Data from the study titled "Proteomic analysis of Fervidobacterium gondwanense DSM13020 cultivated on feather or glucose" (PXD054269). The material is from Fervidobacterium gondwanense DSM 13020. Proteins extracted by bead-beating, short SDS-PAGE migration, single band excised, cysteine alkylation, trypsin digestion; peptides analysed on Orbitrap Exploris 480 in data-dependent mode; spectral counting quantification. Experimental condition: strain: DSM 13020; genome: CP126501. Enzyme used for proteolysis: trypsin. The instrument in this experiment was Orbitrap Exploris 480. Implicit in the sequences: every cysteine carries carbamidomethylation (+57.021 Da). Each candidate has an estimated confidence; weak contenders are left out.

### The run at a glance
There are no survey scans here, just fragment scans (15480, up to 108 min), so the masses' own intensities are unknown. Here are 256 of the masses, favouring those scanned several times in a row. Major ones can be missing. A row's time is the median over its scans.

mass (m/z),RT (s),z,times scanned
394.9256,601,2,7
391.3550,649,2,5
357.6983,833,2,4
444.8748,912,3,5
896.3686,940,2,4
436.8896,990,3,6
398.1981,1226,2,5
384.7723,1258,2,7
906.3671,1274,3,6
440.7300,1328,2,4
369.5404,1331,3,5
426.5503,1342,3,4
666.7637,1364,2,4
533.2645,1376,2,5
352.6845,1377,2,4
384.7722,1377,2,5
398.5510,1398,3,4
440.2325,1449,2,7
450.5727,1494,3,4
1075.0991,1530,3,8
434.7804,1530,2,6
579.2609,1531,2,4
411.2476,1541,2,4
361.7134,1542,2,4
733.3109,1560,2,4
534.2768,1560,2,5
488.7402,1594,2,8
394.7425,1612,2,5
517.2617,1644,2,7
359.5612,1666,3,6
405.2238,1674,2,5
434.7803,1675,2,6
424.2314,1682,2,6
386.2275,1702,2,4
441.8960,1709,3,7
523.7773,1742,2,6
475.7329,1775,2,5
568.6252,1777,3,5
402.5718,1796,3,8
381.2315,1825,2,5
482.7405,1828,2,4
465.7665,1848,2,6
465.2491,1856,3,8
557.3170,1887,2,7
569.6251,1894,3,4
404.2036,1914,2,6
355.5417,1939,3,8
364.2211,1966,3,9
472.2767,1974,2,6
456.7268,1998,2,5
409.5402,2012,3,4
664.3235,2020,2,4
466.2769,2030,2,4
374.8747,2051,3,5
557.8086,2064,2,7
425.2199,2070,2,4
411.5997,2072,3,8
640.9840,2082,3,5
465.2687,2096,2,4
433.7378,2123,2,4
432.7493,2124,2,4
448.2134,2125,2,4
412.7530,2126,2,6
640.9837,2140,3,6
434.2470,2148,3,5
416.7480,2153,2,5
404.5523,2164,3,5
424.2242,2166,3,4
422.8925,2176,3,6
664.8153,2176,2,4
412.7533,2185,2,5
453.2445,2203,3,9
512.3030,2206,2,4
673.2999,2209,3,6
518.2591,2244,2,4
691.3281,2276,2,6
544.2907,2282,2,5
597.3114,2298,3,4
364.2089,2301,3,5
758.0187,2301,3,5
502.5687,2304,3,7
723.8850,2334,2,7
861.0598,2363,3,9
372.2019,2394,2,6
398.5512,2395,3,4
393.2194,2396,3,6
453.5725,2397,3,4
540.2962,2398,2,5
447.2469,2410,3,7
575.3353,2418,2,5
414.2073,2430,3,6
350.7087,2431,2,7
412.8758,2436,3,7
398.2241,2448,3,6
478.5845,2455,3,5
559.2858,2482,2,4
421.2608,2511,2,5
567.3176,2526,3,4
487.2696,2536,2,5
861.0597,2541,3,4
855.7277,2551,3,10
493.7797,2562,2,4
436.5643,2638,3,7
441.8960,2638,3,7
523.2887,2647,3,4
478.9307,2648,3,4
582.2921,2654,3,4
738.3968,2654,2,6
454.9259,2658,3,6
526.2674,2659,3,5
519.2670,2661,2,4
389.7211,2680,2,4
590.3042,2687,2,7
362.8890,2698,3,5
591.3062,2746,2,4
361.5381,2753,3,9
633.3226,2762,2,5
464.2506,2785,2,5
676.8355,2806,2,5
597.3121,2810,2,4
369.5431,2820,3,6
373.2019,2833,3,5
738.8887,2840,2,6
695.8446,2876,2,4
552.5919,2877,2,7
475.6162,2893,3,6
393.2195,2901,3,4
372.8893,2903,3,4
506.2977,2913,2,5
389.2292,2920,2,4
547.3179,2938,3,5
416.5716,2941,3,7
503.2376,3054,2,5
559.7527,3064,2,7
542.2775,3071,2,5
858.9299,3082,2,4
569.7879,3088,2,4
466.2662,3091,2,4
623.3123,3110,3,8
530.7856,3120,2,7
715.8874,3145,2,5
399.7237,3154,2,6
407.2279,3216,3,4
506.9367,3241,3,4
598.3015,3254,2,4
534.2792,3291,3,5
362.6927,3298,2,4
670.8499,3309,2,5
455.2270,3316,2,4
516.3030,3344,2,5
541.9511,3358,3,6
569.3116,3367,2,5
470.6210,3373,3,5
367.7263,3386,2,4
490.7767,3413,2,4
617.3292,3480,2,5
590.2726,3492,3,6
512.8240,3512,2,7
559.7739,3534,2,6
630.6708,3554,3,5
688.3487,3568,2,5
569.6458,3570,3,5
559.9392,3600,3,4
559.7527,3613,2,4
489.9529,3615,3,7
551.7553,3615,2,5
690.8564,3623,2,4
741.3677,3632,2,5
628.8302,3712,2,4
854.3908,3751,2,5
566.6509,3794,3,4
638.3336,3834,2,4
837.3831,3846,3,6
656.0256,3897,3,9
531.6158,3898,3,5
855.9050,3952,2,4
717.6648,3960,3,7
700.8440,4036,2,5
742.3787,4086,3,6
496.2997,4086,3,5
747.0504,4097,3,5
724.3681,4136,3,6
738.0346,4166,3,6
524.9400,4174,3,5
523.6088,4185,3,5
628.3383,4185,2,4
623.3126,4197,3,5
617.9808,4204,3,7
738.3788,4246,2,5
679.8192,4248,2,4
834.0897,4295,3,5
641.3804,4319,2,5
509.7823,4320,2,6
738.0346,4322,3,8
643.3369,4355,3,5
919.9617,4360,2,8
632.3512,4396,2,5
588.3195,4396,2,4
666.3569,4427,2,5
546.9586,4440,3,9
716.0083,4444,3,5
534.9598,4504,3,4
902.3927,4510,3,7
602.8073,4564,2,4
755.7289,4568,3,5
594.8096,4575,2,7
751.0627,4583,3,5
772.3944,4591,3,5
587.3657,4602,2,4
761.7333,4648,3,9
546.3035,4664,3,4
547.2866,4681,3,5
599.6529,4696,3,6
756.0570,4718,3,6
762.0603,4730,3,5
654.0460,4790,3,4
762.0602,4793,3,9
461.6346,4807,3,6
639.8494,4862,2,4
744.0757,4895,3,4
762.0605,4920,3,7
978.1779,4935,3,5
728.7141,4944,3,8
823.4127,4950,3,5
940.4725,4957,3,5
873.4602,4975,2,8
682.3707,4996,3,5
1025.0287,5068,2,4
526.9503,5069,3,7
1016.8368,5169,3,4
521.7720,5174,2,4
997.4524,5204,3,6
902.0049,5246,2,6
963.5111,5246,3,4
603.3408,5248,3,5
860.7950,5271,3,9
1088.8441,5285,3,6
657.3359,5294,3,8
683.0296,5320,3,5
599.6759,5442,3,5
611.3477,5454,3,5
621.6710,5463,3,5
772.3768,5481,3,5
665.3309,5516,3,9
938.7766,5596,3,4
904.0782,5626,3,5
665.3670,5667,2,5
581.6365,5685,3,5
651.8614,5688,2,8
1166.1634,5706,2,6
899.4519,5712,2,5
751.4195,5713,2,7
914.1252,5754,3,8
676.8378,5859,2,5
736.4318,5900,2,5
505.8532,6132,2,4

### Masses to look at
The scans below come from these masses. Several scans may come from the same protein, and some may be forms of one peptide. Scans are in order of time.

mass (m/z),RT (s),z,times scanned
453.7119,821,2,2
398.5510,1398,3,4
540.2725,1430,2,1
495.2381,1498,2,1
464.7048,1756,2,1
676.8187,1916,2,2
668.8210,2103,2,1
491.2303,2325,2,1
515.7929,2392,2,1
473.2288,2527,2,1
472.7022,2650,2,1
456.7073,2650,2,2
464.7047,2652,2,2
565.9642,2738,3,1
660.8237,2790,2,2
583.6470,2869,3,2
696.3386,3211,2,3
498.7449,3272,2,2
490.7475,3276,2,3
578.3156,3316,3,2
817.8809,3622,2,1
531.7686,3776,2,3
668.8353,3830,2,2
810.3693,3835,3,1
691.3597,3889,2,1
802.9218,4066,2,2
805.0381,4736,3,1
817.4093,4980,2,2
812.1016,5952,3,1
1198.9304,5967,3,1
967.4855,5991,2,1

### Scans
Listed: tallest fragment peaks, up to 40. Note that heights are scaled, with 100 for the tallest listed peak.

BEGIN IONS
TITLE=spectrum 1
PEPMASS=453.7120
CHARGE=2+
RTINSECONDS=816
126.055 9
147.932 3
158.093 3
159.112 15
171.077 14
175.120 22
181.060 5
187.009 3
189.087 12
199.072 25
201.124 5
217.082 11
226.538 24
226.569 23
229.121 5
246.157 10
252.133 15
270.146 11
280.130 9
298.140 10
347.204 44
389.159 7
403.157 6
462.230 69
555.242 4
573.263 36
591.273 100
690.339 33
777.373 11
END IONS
Best candidate: ESVEDTAR [very high]
Peak identities: y(1)-NH3+ 158.093 | y(1)+ 175.120 | a(2)+ 189.087 | b(2)-H2O+ 199.072 | b(2)+ 217.082 | y(2)+ 246.157 | b(3)-H2O+ 298.140 | y(3)+ 347.204 | y(4)+ 462.230 | y(5)-H2O+ 573.263 | y(5)+ 591.273 | y(6)+ 690.339 | y(7)+ 777.373

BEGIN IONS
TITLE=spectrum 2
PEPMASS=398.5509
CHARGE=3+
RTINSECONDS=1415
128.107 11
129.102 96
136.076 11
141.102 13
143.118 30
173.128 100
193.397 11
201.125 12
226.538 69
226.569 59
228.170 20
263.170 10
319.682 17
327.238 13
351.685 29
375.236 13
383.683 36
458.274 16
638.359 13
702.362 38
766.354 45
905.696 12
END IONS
Best candidate: no reliable match

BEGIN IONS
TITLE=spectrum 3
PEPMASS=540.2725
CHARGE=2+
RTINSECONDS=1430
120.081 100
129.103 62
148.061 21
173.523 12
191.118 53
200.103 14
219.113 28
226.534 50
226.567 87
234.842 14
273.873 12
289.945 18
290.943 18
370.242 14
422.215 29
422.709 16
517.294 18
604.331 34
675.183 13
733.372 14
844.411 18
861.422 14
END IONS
Best candidate: FAQESGAKIE [very high]
Peak identities: imm F 120.081 | y(1)+ 148.061 | a(2)+ 191.118 | internal AQ 200.103 | b(2)+ 219.113 | y(8)-H2O++ 422.215 | y(8)-NH3++ 422.709 | y(5)+ 517.294 | y(6)+ 604.331 | y(7)+ 733.372 | y(8)-NH3+ 844.411 | y(8)+ 861.422

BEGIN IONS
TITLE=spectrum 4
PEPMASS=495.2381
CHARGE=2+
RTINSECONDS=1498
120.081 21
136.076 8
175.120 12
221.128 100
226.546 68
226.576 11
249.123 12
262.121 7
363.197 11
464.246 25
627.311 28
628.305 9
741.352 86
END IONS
Best candidate: TFNYTSTR [very high]
Peak identities: imm F 120.081 | imm Y 136.076 | y(1)+ 175.120 | a(2)+ 221.128 | b(2)+ 249.123 | internal FN 262.121 | y(3)+ 363.197 | y(4)+ 464.246 | y(5)+ 627.311 | y(6)+ 741.352

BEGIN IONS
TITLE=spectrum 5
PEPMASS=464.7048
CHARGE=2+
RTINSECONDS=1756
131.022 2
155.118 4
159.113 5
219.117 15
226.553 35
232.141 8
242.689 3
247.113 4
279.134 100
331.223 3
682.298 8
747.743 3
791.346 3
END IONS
Best candidate: M(ox)VFMGDGR [high]
Peak identities: a(2)+ 219.117 | y(2)+ 232.141 | b(2)+ 247.113 | y(6)+ 682.298

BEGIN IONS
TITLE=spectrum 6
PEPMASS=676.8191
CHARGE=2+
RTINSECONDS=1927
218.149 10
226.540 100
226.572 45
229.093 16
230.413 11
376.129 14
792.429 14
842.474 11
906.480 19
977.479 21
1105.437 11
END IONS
Best candidate: NNM(ox)ANSLM(ox)VGAAK [high]
Peak identities: y(2)+ 218.149 | b(2)+ 229.093 | b(3)+ 376.129 | y(8)+ 792.429 | y(9)-CH4SO+ 842.474 | y(9)+ 906.480

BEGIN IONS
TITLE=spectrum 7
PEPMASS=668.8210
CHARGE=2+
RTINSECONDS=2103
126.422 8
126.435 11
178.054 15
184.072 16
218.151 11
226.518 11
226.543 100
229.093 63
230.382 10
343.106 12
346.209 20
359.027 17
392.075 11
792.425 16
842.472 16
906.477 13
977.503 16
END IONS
Compared with scan 6, the neutral mass is about 16.00 Da lighter. Shared peaks include scan 6's b(2)+, y(2)+, y(8)+ and y(9)+.
Best candidate: NNMANSLM(ox)VGAAK [very high]
Peak identities: y(2)+ 218.151 | b(2)+ 229.093 | b(3)-NH3+ 343.106 | y(4)+ 346.209 | y(8)+ 792.425 | y(9)-CH4SO+ 842.472 | y(9)+ 906.477 | y(10)+ 977.503

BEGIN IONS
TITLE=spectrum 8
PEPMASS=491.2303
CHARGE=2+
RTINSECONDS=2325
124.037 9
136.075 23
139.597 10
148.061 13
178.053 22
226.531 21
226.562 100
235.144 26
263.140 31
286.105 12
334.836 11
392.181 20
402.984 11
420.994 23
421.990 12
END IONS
Best candidate: VYELQSNE [high]
Peak identities: imm Y 136.075 | y(1)+ 148.061 | a(2)+ 235.144 | b(2)+ 263.140 | b(3)+ 392.181

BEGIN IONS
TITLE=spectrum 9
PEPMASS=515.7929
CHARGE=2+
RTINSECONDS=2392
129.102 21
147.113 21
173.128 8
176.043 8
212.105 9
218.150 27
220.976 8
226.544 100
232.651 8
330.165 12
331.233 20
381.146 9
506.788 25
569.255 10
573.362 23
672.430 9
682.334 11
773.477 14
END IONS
Best candidate: QETVEILAK [very high]
Peak identities: y(1)-H2O+ 129.102 | y(1)+ 147.113 | y(2)+ 218.150 | internal ETV 330.165 | y(3)+ 331.233 | parent-H2O++ 506.788 | b(5)-H2O+ 569.255 | y(5)+ 573.362 | y(6)+ 672.430 | y(7)+ 773.477

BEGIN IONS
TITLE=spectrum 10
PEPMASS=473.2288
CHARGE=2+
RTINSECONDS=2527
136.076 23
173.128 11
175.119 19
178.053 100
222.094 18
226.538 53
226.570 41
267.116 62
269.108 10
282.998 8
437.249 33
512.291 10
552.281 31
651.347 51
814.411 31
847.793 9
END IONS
Best candidate: MYVDYVR [very high]
Peak identities: imm Y 136.076 | y(1)+ 175.119 | a(2)+ 267.116 | y(3)+ 437.249 | y(4)+ 552.281 | y(5)+ 651.347 | y(6)+ 814.411

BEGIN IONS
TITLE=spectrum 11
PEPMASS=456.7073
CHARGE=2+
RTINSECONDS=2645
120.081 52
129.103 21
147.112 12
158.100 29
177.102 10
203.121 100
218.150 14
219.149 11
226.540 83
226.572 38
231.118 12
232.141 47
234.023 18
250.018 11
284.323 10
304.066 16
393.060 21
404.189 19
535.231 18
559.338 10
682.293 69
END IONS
Compared with scan 5, this peptide measures about 16.00 Da lighter. Recurring here: that scan's y(2)+ and y(6)+. Shifted by that mass: that scan's b(2)+ to 231.118.
Best candidate: MVFMGDGR [very high]
Peak identities: imm F 120.081 | a(2)+ 203.121 | b(2)+ 231.118 | y(2)+ 232.141 | y(4)+ 404.189 | y(5)+ 535.231 | y(6)+ 682.293

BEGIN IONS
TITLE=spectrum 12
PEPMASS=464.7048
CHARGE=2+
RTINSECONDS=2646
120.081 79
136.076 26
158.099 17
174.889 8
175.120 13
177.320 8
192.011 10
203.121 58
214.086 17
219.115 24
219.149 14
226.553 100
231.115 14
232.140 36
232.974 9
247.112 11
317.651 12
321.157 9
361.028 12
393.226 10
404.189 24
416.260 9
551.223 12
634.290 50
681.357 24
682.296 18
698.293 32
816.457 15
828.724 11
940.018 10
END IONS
Compared with scan 11, this peptide measures about 16.00 Da heavier. The peaks in common include scan 11's b(2)+, y(2)+ and y(4)+. Moved by the same mass: scan 11's y(5)+ to 551.223, y(6)+ to 698.293.
Best candidate: MVFM(ox)GDGR [very high]
Peak identities: imm F 120.081 | y(1)+ 175.120 | a(2)+ 203.121 | b(2)+ 231.115 | y(2)+ 232.140 | y(4)+ 404.189 | y(5)+ 551.223 | y(6)-CH4SO+ 634.290 | y(6)+ 698.293

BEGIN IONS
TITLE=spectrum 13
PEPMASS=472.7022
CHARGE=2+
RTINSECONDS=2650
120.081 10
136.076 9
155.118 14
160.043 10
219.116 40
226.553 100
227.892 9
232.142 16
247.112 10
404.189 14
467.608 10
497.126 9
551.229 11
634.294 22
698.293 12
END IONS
Compared with scan 5, the neutral mass is about 15.99 Da heavier. Recurring here: scan 5's b(2)+ and y(2)+. Shifted by that mass: that scan's y(6)+ to 698.293.
Best candidate: M(ox)VFM(ox)GDGR [very high]
Peak identities: imm F 120.081 | a(2)+ 219.116 | y(2)+ 232.142 | b(2)+ 247.112 | y(4)+ 404.189 | y(5)+ 551.229 | y(6)-CH4SO+ 634.294 | y(6)+ 698.293

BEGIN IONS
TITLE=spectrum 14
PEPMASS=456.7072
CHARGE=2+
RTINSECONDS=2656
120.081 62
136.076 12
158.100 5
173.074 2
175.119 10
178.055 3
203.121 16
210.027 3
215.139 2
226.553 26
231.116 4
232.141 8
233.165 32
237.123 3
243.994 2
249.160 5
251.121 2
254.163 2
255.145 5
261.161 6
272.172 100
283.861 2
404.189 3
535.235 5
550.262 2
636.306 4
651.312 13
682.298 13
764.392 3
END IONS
The same precursor as scan 11 and at about the same time. The peaks in common include scan 11's b(2)+, y(2)+, y(4)+, y(5)+ and y(6)+.
Best candidate: MVFMGDGR [very high]
Peak identities: imm F 120.081 | y(1)+ 175.119 | a(2)+ 203.121 | b(2)+ 231.116 | y(2)+ 232.141 | y(4)+ 404.189 | y(5)+ 535.235 | y(6)+ 682.298

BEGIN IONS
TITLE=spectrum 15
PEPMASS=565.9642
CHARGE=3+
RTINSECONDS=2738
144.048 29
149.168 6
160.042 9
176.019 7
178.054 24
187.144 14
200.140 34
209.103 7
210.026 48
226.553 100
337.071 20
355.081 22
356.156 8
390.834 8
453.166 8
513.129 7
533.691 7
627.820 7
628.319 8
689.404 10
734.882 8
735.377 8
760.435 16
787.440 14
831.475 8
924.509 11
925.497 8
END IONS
Best candidate: NITIGSDAHSLNQIGR [high]
Peak identities: a(2)+ 200.140 | y(12)++ 627.820 | y(12)++ M+1 628.319 | y(14)++ 734.882 | y(14)++ M+1 735.377 | y(7)+ 787.440 | y(8)+ 924.509

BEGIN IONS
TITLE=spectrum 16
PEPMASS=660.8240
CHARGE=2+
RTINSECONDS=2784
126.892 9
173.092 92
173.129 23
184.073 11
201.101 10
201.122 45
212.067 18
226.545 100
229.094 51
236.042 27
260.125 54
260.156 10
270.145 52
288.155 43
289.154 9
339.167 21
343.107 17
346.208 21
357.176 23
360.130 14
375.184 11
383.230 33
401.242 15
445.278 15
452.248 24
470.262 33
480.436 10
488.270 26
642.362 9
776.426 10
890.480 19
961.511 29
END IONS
Against scan 7, this peptide measures about 15.99 Da lighter. The peaks in common include that scan's b(2)+ and y(4)+. Shifted by that mass: that scan's y(8)+ to 776.426, y(9)+ to 890.480, y(10)+ to 961.511.
Best candidate: NNMANSLMVGAAK [very high]
Peak identities: a(2)+ 201.101 | y(2)-NH3+ 201.122 | b(2)-NH3+ 212.067 | b(2)+ 229.094 | b(3)-NH3+ 343.107 | y(4)+ 346.208 | b(3)+ 360.130 | y(5)+ 445.278 | y(8)+ 776.426 | y(9)+ 890.480 | y(10)+ 961.511

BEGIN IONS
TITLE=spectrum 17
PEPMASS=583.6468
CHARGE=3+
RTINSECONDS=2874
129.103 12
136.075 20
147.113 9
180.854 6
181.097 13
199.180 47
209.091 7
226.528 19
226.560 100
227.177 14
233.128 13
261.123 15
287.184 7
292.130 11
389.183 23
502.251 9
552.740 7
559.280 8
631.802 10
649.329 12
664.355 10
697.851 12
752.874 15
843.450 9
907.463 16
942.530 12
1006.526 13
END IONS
Best candidate: LLQPYQVNEELM(ox)KK [high]
Peak identities: y(1)-H2O+ 129.103 | imm Y 136.075 | y(1)+ 147.113 | a(2)+ 199.180 | b(2)+ 227.177 | internal QPY 389.183 | y(9)-NH3++ 559.280 | y(10)++ 649.329 | y(11)++ 697.851 | y(12)-H2O++ 752.874 | y(7)+ 907.463 | y(8)-CH4SO+ 942.530 | y(8)+ 1006.526

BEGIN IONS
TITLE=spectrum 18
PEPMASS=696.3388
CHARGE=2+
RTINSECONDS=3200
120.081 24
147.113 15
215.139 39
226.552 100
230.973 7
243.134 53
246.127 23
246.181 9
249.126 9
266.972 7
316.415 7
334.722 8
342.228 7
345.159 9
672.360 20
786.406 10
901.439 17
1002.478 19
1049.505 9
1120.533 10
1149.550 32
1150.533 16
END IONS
Best candidate: IEFTDNPEEAVK [very high]
Peak identities: imm F 120.081 | y(1)+ 147.113 | a(2)+ 215.139 | b(2)+ 243.134 | y(2)+ 246.181 | internal FT 249.126 | y(6)+ 672.360 | y(7)+ 786.406 | y(8)+ 901.439 | y(9)+ 1002.478 | y(10)+ 1149.550

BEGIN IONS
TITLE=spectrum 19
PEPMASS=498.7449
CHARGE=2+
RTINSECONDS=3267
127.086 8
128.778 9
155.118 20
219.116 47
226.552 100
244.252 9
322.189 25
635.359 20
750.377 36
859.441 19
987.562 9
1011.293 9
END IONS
Best candidate: M(ox)VDAIEFR [high]
Peak identities: a(2)+ 219.116 | y(2)+ 322.189 | y(5)+ 635.359 | y(6)+ 750.377

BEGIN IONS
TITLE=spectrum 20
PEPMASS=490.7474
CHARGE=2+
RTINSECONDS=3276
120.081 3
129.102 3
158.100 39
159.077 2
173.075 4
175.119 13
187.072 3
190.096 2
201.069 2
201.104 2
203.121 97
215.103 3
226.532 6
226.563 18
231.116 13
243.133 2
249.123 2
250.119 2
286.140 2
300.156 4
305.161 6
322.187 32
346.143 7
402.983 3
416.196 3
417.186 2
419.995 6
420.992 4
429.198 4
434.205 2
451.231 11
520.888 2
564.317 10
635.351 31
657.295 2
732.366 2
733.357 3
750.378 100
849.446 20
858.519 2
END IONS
Relative to scan 19, the neutral mass is about 15.99 Da lighter. The peaks in common include that scan's y(2)+, y(5)+ and y(6)+.
Best candidate: MVDAIEFR [very high]
Peak identities: imm F 120.081 | internal DA-CO 159.077 | y(1)+ 175.119 | internal DA 187.072 | a(2)+ 203.121 | internal VD 215.103 | b(2)+ 231.116 | internal IE 243.133 | internal VDA 286.140 | internal DAI 300.156 | y(2)-NH3+ 305.161 | y(2)+ 322.187 | b(3)+ 346.143 | internal DAIE 429.198 | y(3)-NH3+ 434.205 | y(3)+ 451.231 | y(4)+ 564.317 | y(5)+ 635.351 | y(6)-H2O+ 732.366 | y(6)-NH3+ 733.357 | y(6)+ 750.378 | y(7)+ 849.446

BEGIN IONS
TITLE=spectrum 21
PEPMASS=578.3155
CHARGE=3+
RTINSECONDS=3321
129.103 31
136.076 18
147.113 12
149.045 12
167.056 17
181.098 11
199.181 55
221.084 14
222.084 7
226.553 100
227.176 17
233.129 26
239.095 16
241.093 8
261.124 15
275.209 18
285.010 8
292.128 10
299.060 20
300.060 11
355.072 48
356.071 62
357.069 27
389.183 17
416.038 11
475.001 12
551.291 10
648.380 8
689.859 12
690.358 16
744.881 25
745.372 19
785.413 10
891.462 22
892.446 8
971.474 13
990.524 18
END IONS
Compared with scan 17, this peptide measures about 15.99 Da lighter. The peaks in common include scan 17's b(2)+ and y(1)+. Shifted by that mass, divided by the ion's charge: scan 17's y(7)+ to 891.462, y(8)+ to 990.524, y(11)++ to 689.859.
Best candidate: LLQPYQVNEELMKK [very high]
Peak identities: y(1)-H2O+ 129.103 | imm Y 136.076 | y(1)+ 147.113 | a(2)+ 199.181 | b(2)+ 227.176 | y(2)+ 275.209 | internal QPY 389.183 | y(9)-NH3++ 551.291 | y(5)+ 648.380 | y(11)++ 689.859 | y(11)++ M+1 690.358 | y(12)-H2O++ 744.881 | y(12)-NH3++ 745.372 | y(7)+ 891.462 | y(8)+ 990.524

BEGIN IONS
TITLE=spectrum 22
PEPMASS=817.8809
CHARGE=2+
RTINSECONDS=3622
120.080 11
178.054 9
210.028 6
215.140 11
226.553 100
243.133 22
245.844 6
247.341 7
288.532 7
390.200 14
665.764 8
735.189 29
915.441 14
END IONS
Best candidate: IEFTDNPEEAVKGAD [low]
Peak identities: imm F 120.080 | a(2)+ 215.140 | b(2)+ 243.133 | b(3)+ 390.200 | y(9)+ 915.441

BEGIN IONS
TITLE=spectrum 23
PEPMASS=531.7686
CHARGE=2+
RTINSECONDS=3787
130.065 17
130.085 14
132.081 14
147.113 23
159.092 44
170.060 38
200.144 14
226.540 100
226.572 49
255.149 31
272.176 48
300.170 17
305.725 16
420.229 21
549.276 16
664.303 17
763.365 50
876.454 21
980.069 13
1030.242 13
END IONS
Best candidate: WLVDECLK [very high]
Peak identities: y(1)-NH3+ 130.085 | y(1)+ 147.113 | imm W 159.092 | a(2)+ 272.176 | b(2)+ 300.170 | y(3)+ 420.229 | y(4)+ 549.276 | y(5)+ 664.303 | y(6)+ 763.365 | y(7)+ 876.454

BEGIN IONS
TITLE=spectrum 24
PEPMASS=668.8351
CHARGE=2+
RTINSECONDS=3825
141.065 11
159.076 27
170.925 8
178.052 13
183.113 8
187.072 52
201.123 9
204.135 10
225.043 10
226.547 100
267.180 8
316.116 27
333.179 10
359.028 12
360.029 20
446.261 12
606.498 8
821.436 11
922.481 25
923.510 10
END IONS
Best candidate: GEEVTFEVIEGK [very high]
Peak identities: a(2)+ 159.076 | internal VT-H2O 183.113 | b(2)+ 187.072 | internal VT 201.123 | y(2)+ 204.135 | b(3)+ 316.116 | y(3)+ 333.179 | y(4)+ 446.261 | y(7)+ 821.436 | y(8)+ 922.481

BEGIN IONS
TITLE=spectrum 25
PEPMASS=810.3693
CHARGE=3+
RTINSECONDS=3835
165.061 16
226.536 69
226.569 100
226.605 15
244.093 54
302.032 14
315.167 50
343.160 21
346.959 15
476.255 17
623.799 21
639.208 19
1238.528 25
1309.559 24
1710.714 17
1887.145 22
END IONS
Best candidate: GADVIYTDVWASM(ox)GEEDKAAER [low]
Peak identities: b(3)+ 244.093 | a(4)+ 315.167 | b(4)+ 343.160 | y(11)+ 1238.528 | y(12)+ 1309.559

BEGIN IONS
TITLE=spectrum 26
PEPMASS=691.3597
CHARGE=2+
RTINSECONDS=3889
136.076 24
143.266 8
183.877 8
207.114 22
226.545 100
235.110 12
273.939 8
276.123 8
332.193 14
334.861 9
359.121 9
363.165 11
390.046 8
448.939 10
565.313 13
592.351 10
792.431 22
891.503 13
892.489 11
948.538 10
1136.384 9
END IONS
Best candidate: AYQQVAEFLNAK [very high]
Peak identities: imm Y 136.076 | a(2)+ 207.114 | b(2)+ 235.110 | y(3)+ 332.193 | b(3)+ 363.165 | y(10)-H2O++ 565.313 | y(5)+ 592.351 | y(7)+ 792.431 | y(8)+ 891.503

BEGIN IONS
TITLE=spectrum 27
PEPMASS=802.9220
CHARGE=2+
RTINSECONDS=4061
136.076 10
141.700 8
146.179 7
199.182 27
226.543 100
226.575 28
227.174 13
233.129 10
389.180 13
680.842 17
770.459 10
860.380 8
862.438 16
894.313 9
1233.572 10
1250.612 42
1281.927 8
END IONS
Best candidate: LLQPYQVNEELMK [high]
Peak identities: imm Y 136.076 | a(2)+ 199.182 | b(2)+ 227.174 | internal QPY 389.180 | y(11)-H2O++ 680.842 | y(7)+ 862.438 | y(10)-NH3+ 1233.572 | y(10)+ 1250.612

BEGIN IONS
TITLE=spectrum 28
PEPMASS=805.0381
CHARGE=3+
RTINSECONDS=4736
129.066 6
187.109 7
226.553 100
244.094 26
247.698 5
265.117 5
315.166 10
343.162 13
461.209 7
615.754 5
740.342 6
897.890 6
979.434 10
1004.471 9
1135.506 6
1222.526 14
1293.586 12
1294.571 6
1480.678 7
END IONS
Best candidate: GADVIYTDVWASMGEEDKAAER [high]
Peak identities: b(2)+ 129.066 | b(3)+ 244.094 | internal YT 265.117 | a(4)+ 315.166 | b(4)+ 343.162 | y(13)++ 740.342 | y(16)++ 897.890 | y(17)++ 979.434 | y(9)+ 1004.471 | y(10)+ 1135.506 | y(11)+ 1222.526 | y(12)+ 1293.586

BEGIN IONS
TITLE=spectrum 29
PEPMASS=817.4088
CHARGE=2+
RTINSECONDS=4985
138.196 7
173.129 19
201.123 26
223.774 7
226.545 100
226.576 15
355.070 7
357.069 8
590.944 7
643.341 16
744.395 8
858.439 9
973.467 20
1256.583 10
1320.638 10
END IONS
Best candidate: SILSLM(ox)DNTPEEIR [high]
Peak identities: a(2)+ 173.129 | b(2)+ 201.123 | y(5)+ 643.341 | y(6)+ 744.395 | y(7)+ 858.439 | y(8)+ 973.467

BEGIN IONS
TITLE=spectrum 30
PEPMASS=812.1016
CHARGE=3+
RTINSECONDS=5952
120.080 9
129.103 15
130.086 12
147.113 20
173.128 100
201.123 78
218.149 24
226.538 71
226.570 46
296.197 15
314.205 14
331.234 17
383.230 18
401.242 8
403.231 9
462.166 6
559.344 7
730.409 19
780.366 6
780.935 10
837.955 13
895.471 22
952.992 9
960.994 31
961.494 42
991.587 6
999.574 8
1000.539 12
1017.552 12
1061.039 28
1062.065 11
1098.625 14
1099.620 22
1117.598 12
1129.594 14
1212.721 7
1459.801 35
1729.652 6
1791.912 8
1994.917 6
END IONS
Best candidate: SILSLMDNTPEEIRYLLDIAK [very high]
Peak identities: y(1)-H2O+ 129.103 | y(1)-NH3+ 130.086 | y(1)+ 147.113 | a(2)+ 173.128 | b(2)+ 201.123 | y(2)+ 218.149 | b(3)-H2O+ 296.197 | b(3)+ 314.205 | y(3)+ 331.234 | b(4)-H2O+ 383.230 | b(4)+ 401.242 | internal MDNT 462.166 | y(5)+ 559.344 | y(12)++ 730.409 | y(13)++ 780.935 | y(14)++ 837.955 | y(15)++ 895.471 | y(16)++ 960.994 | y(16)++ M+1 961.494 | y(8)+ 991.587 | y(17)++ 1017.552 | y(18)++ 1061.039 | y(19)++ 1117.598 | y(12)+ 1459.801

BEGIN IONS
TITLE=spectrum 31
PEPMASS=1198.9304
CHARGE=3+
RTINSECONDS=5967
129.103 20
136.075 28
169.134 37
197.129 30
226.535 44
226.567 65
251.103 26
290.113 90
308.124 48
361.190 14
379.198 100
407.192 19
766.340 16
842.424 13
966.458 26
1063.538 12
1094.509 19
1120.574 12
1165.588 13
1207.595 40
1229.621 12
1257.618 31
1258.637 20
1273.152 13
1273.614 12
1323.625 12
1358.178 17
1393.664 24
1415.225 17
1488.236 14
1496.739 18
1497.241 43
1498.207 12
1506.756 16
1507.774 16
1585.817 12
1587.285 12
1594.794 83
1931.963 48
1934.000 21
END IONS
Best candidate: YSGVPVYNGLTDLFHPTQVLADLQTVEEEFGR [high]
Peak identities: imm Y 136.075 | internal VP-CO 169.134 | internal VP 197.129 | b(2)+ 251.103 | b(3)-H2O+ 290.113 | b(3)+ 308.124 | a(4)+ 379.198 | b(4)+ 407.192 | y(6)+ 766.340 | y(8)+ 966.458 | y(9)+ 1094.509 | y(10)+ 1207.595 | y(22)++ 1273.152 | y(24)++ 1358.178 | y(12)+ 1393.664 | b(26)++ 1415.225 | y(26)-NH3++ 1488.236 | y(26)++ 1496.739 | y(26)++ M+1 1497.241 | y(13)+ 1506.756 | y(28)-H2O++ 1585.817 | y(28)++ 1594.794 | y(17)+ 1931.963

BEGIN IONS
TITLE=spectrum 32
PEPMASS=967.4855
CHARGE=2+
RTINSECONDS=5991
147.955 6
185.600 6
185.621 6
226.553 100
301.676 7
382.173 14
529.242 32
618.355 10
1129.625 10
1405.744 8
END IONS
Best candidate: (pyro)-QGVNFFENLNAVLGEATK [low]
Peak identities: b(4)+ 382.173 | b(5)+ 529.242 | y(11)+ 1129.625 | y(13)+ 1405.744

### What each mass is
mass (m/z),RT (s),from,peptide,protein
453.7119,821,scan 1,ESVEDTAR,Ornithine carbamoyltransferase (A0A1M7T590)
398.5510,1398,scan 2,unknown,-
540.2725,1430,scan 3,FAQESGAKIE,Ornithine carbamoyltransferase (A0A1M7T590)
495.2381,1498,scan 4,TFNYTSTR,Glycosyl hydrolases family 16 (A0A1M7S4L0)
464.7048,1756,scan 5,M(ox)VFMGDGR,Ornithine carbamoyltransferase (A0A1M7T590)
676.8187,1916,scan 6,NNM(ox)ANSLM(ox)VGAAK,Ornithine carbamoyltransferase (A0A1M7T590)
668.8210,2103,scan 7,NNMANSLM(ox)VGAAK,Ornithine carbamoyltransferase (A0A1M7T590)
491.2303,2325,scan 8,VYELQSNE,Glycosyl hydrolases family 16 (A0A1M7S4L0)
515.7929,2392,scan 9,QETVEILAK,Ornithine carbamoyltransferase (A0A1M7T590)
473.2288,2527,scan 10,MYVDYVR,Glycosyl hydrolases family 16 (A0A1M7S4L0)
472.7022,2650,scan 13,M(ox)VFM(ox)GDGR,Ornithine carbamoyltransferase (A0A1M7T590)
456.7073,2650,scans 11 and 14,MVFMGDGR,Ornithine carbamoyltransferase (A0A1M7T590)
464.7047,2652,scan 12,MVFM(ox)GDGR,Ornithine carbamoyltransferase (A0A1M7T590)
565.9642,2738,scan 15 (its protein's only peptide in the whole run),NITIGSDAHSLNQIGR,Histidinol-phosphatase (A0A1M7SYF6) (rests on one peptide)
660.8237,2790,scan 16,NNMANSLMVGAAK,Ornithine carbamoyltransferase (A0A1M7T590)
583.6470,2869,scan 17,LLQPYQVNEELM(ox)KK,Ornithine carbamoyltransferase (A0A1M7T590)
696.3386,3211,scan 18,IEFTDNPEEAVK,Ornithine carbamoyltransferase (A0A1M7T590)
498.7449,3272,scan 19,M(ox)VDAIEFR,Ornithine carbamoyltransferase (A0A1M7T590)
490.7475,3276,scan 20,MVDAIEFR,Ornithine carbamoyltransferase (A0A1M7T590)
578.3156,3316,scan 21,LLQPYQVNEELMKK,Ornithine carbamoyltransferase (A0A1M7T590)
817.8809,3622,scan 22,IEFTDNPEEAVKGAD (uncertain),"Ornithine carbamoyltransferase (A0A1M7T590), if the peptide is right"
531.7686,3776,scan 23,WLVDECLK,Ornithine carbamoyltransferase (A0A1M7T590)
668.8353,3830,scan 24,GEEVTFEVIEGK,Ornithine carbamoyltransferase (A0A1M7T590)
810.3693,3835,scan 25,GADVIYTDVWASM(ox)GEEDKAAER (uncertain),"Ornithine carbamoyltransferase (A0A1M7T590), if the peptide is right"
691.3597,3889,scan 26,AYQQVAEFLNAK,Uncharacterized protein (A0A1M7S6S6)
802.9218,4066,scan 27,LLQPYQVNEELMK,Ornithine carbamoyltransferase (A0A1M7T590)
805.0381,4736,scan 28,GADVIYTDVWASMGEEDKAAER,Ornithine carbamoyltransferase (A0A1M7T590)
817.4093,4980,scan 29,SILSLM(ox)DNTPEEIR,Ornithine carbamoyltransferase (A0A1M7T590)
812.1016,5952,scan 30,SILSLMDNTPEEIRYLLDIAK,Ornithine carbamoyltransferase (A0A1M7T590)
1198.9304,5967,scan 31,YSGVPVYNGLTDLFHPTQVLADLQTVEEEFGR,Ornithine carbamoyltransferase (A0A1M7T590)
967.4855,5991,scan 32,(pyro)-QGVNFFENLNAVLGEATK (uncertain),"Uncharacterized protein (A0A1M7S6S6), if the peptide is right"

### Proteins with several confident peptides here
- Scans 1, 3, 5, 6, 7, 9, 11, 12, 13, 14, 16, 17, 18, 19, 20, 21, 23, 24, 27, 28, 29, 30 and 31: 15 peptides of Ornithine carbamoyltransferase (SAMN02745226_01553, A0A1M7T590). These scans cover residues 9-29, 89-96, 101-108, 112-152, 158-178, 196-245, 248-261 and 278-289 of its 313 residues. Scans 22 and 25 may belong here too.
- Scans 4, 8 and 10: 3 peptides of Glycosyl hydrolases family 16 (SAMN02745226_00451, A0A1M7S4L0). These scans cover residues 101-108 and 269-283 of its 283 residues.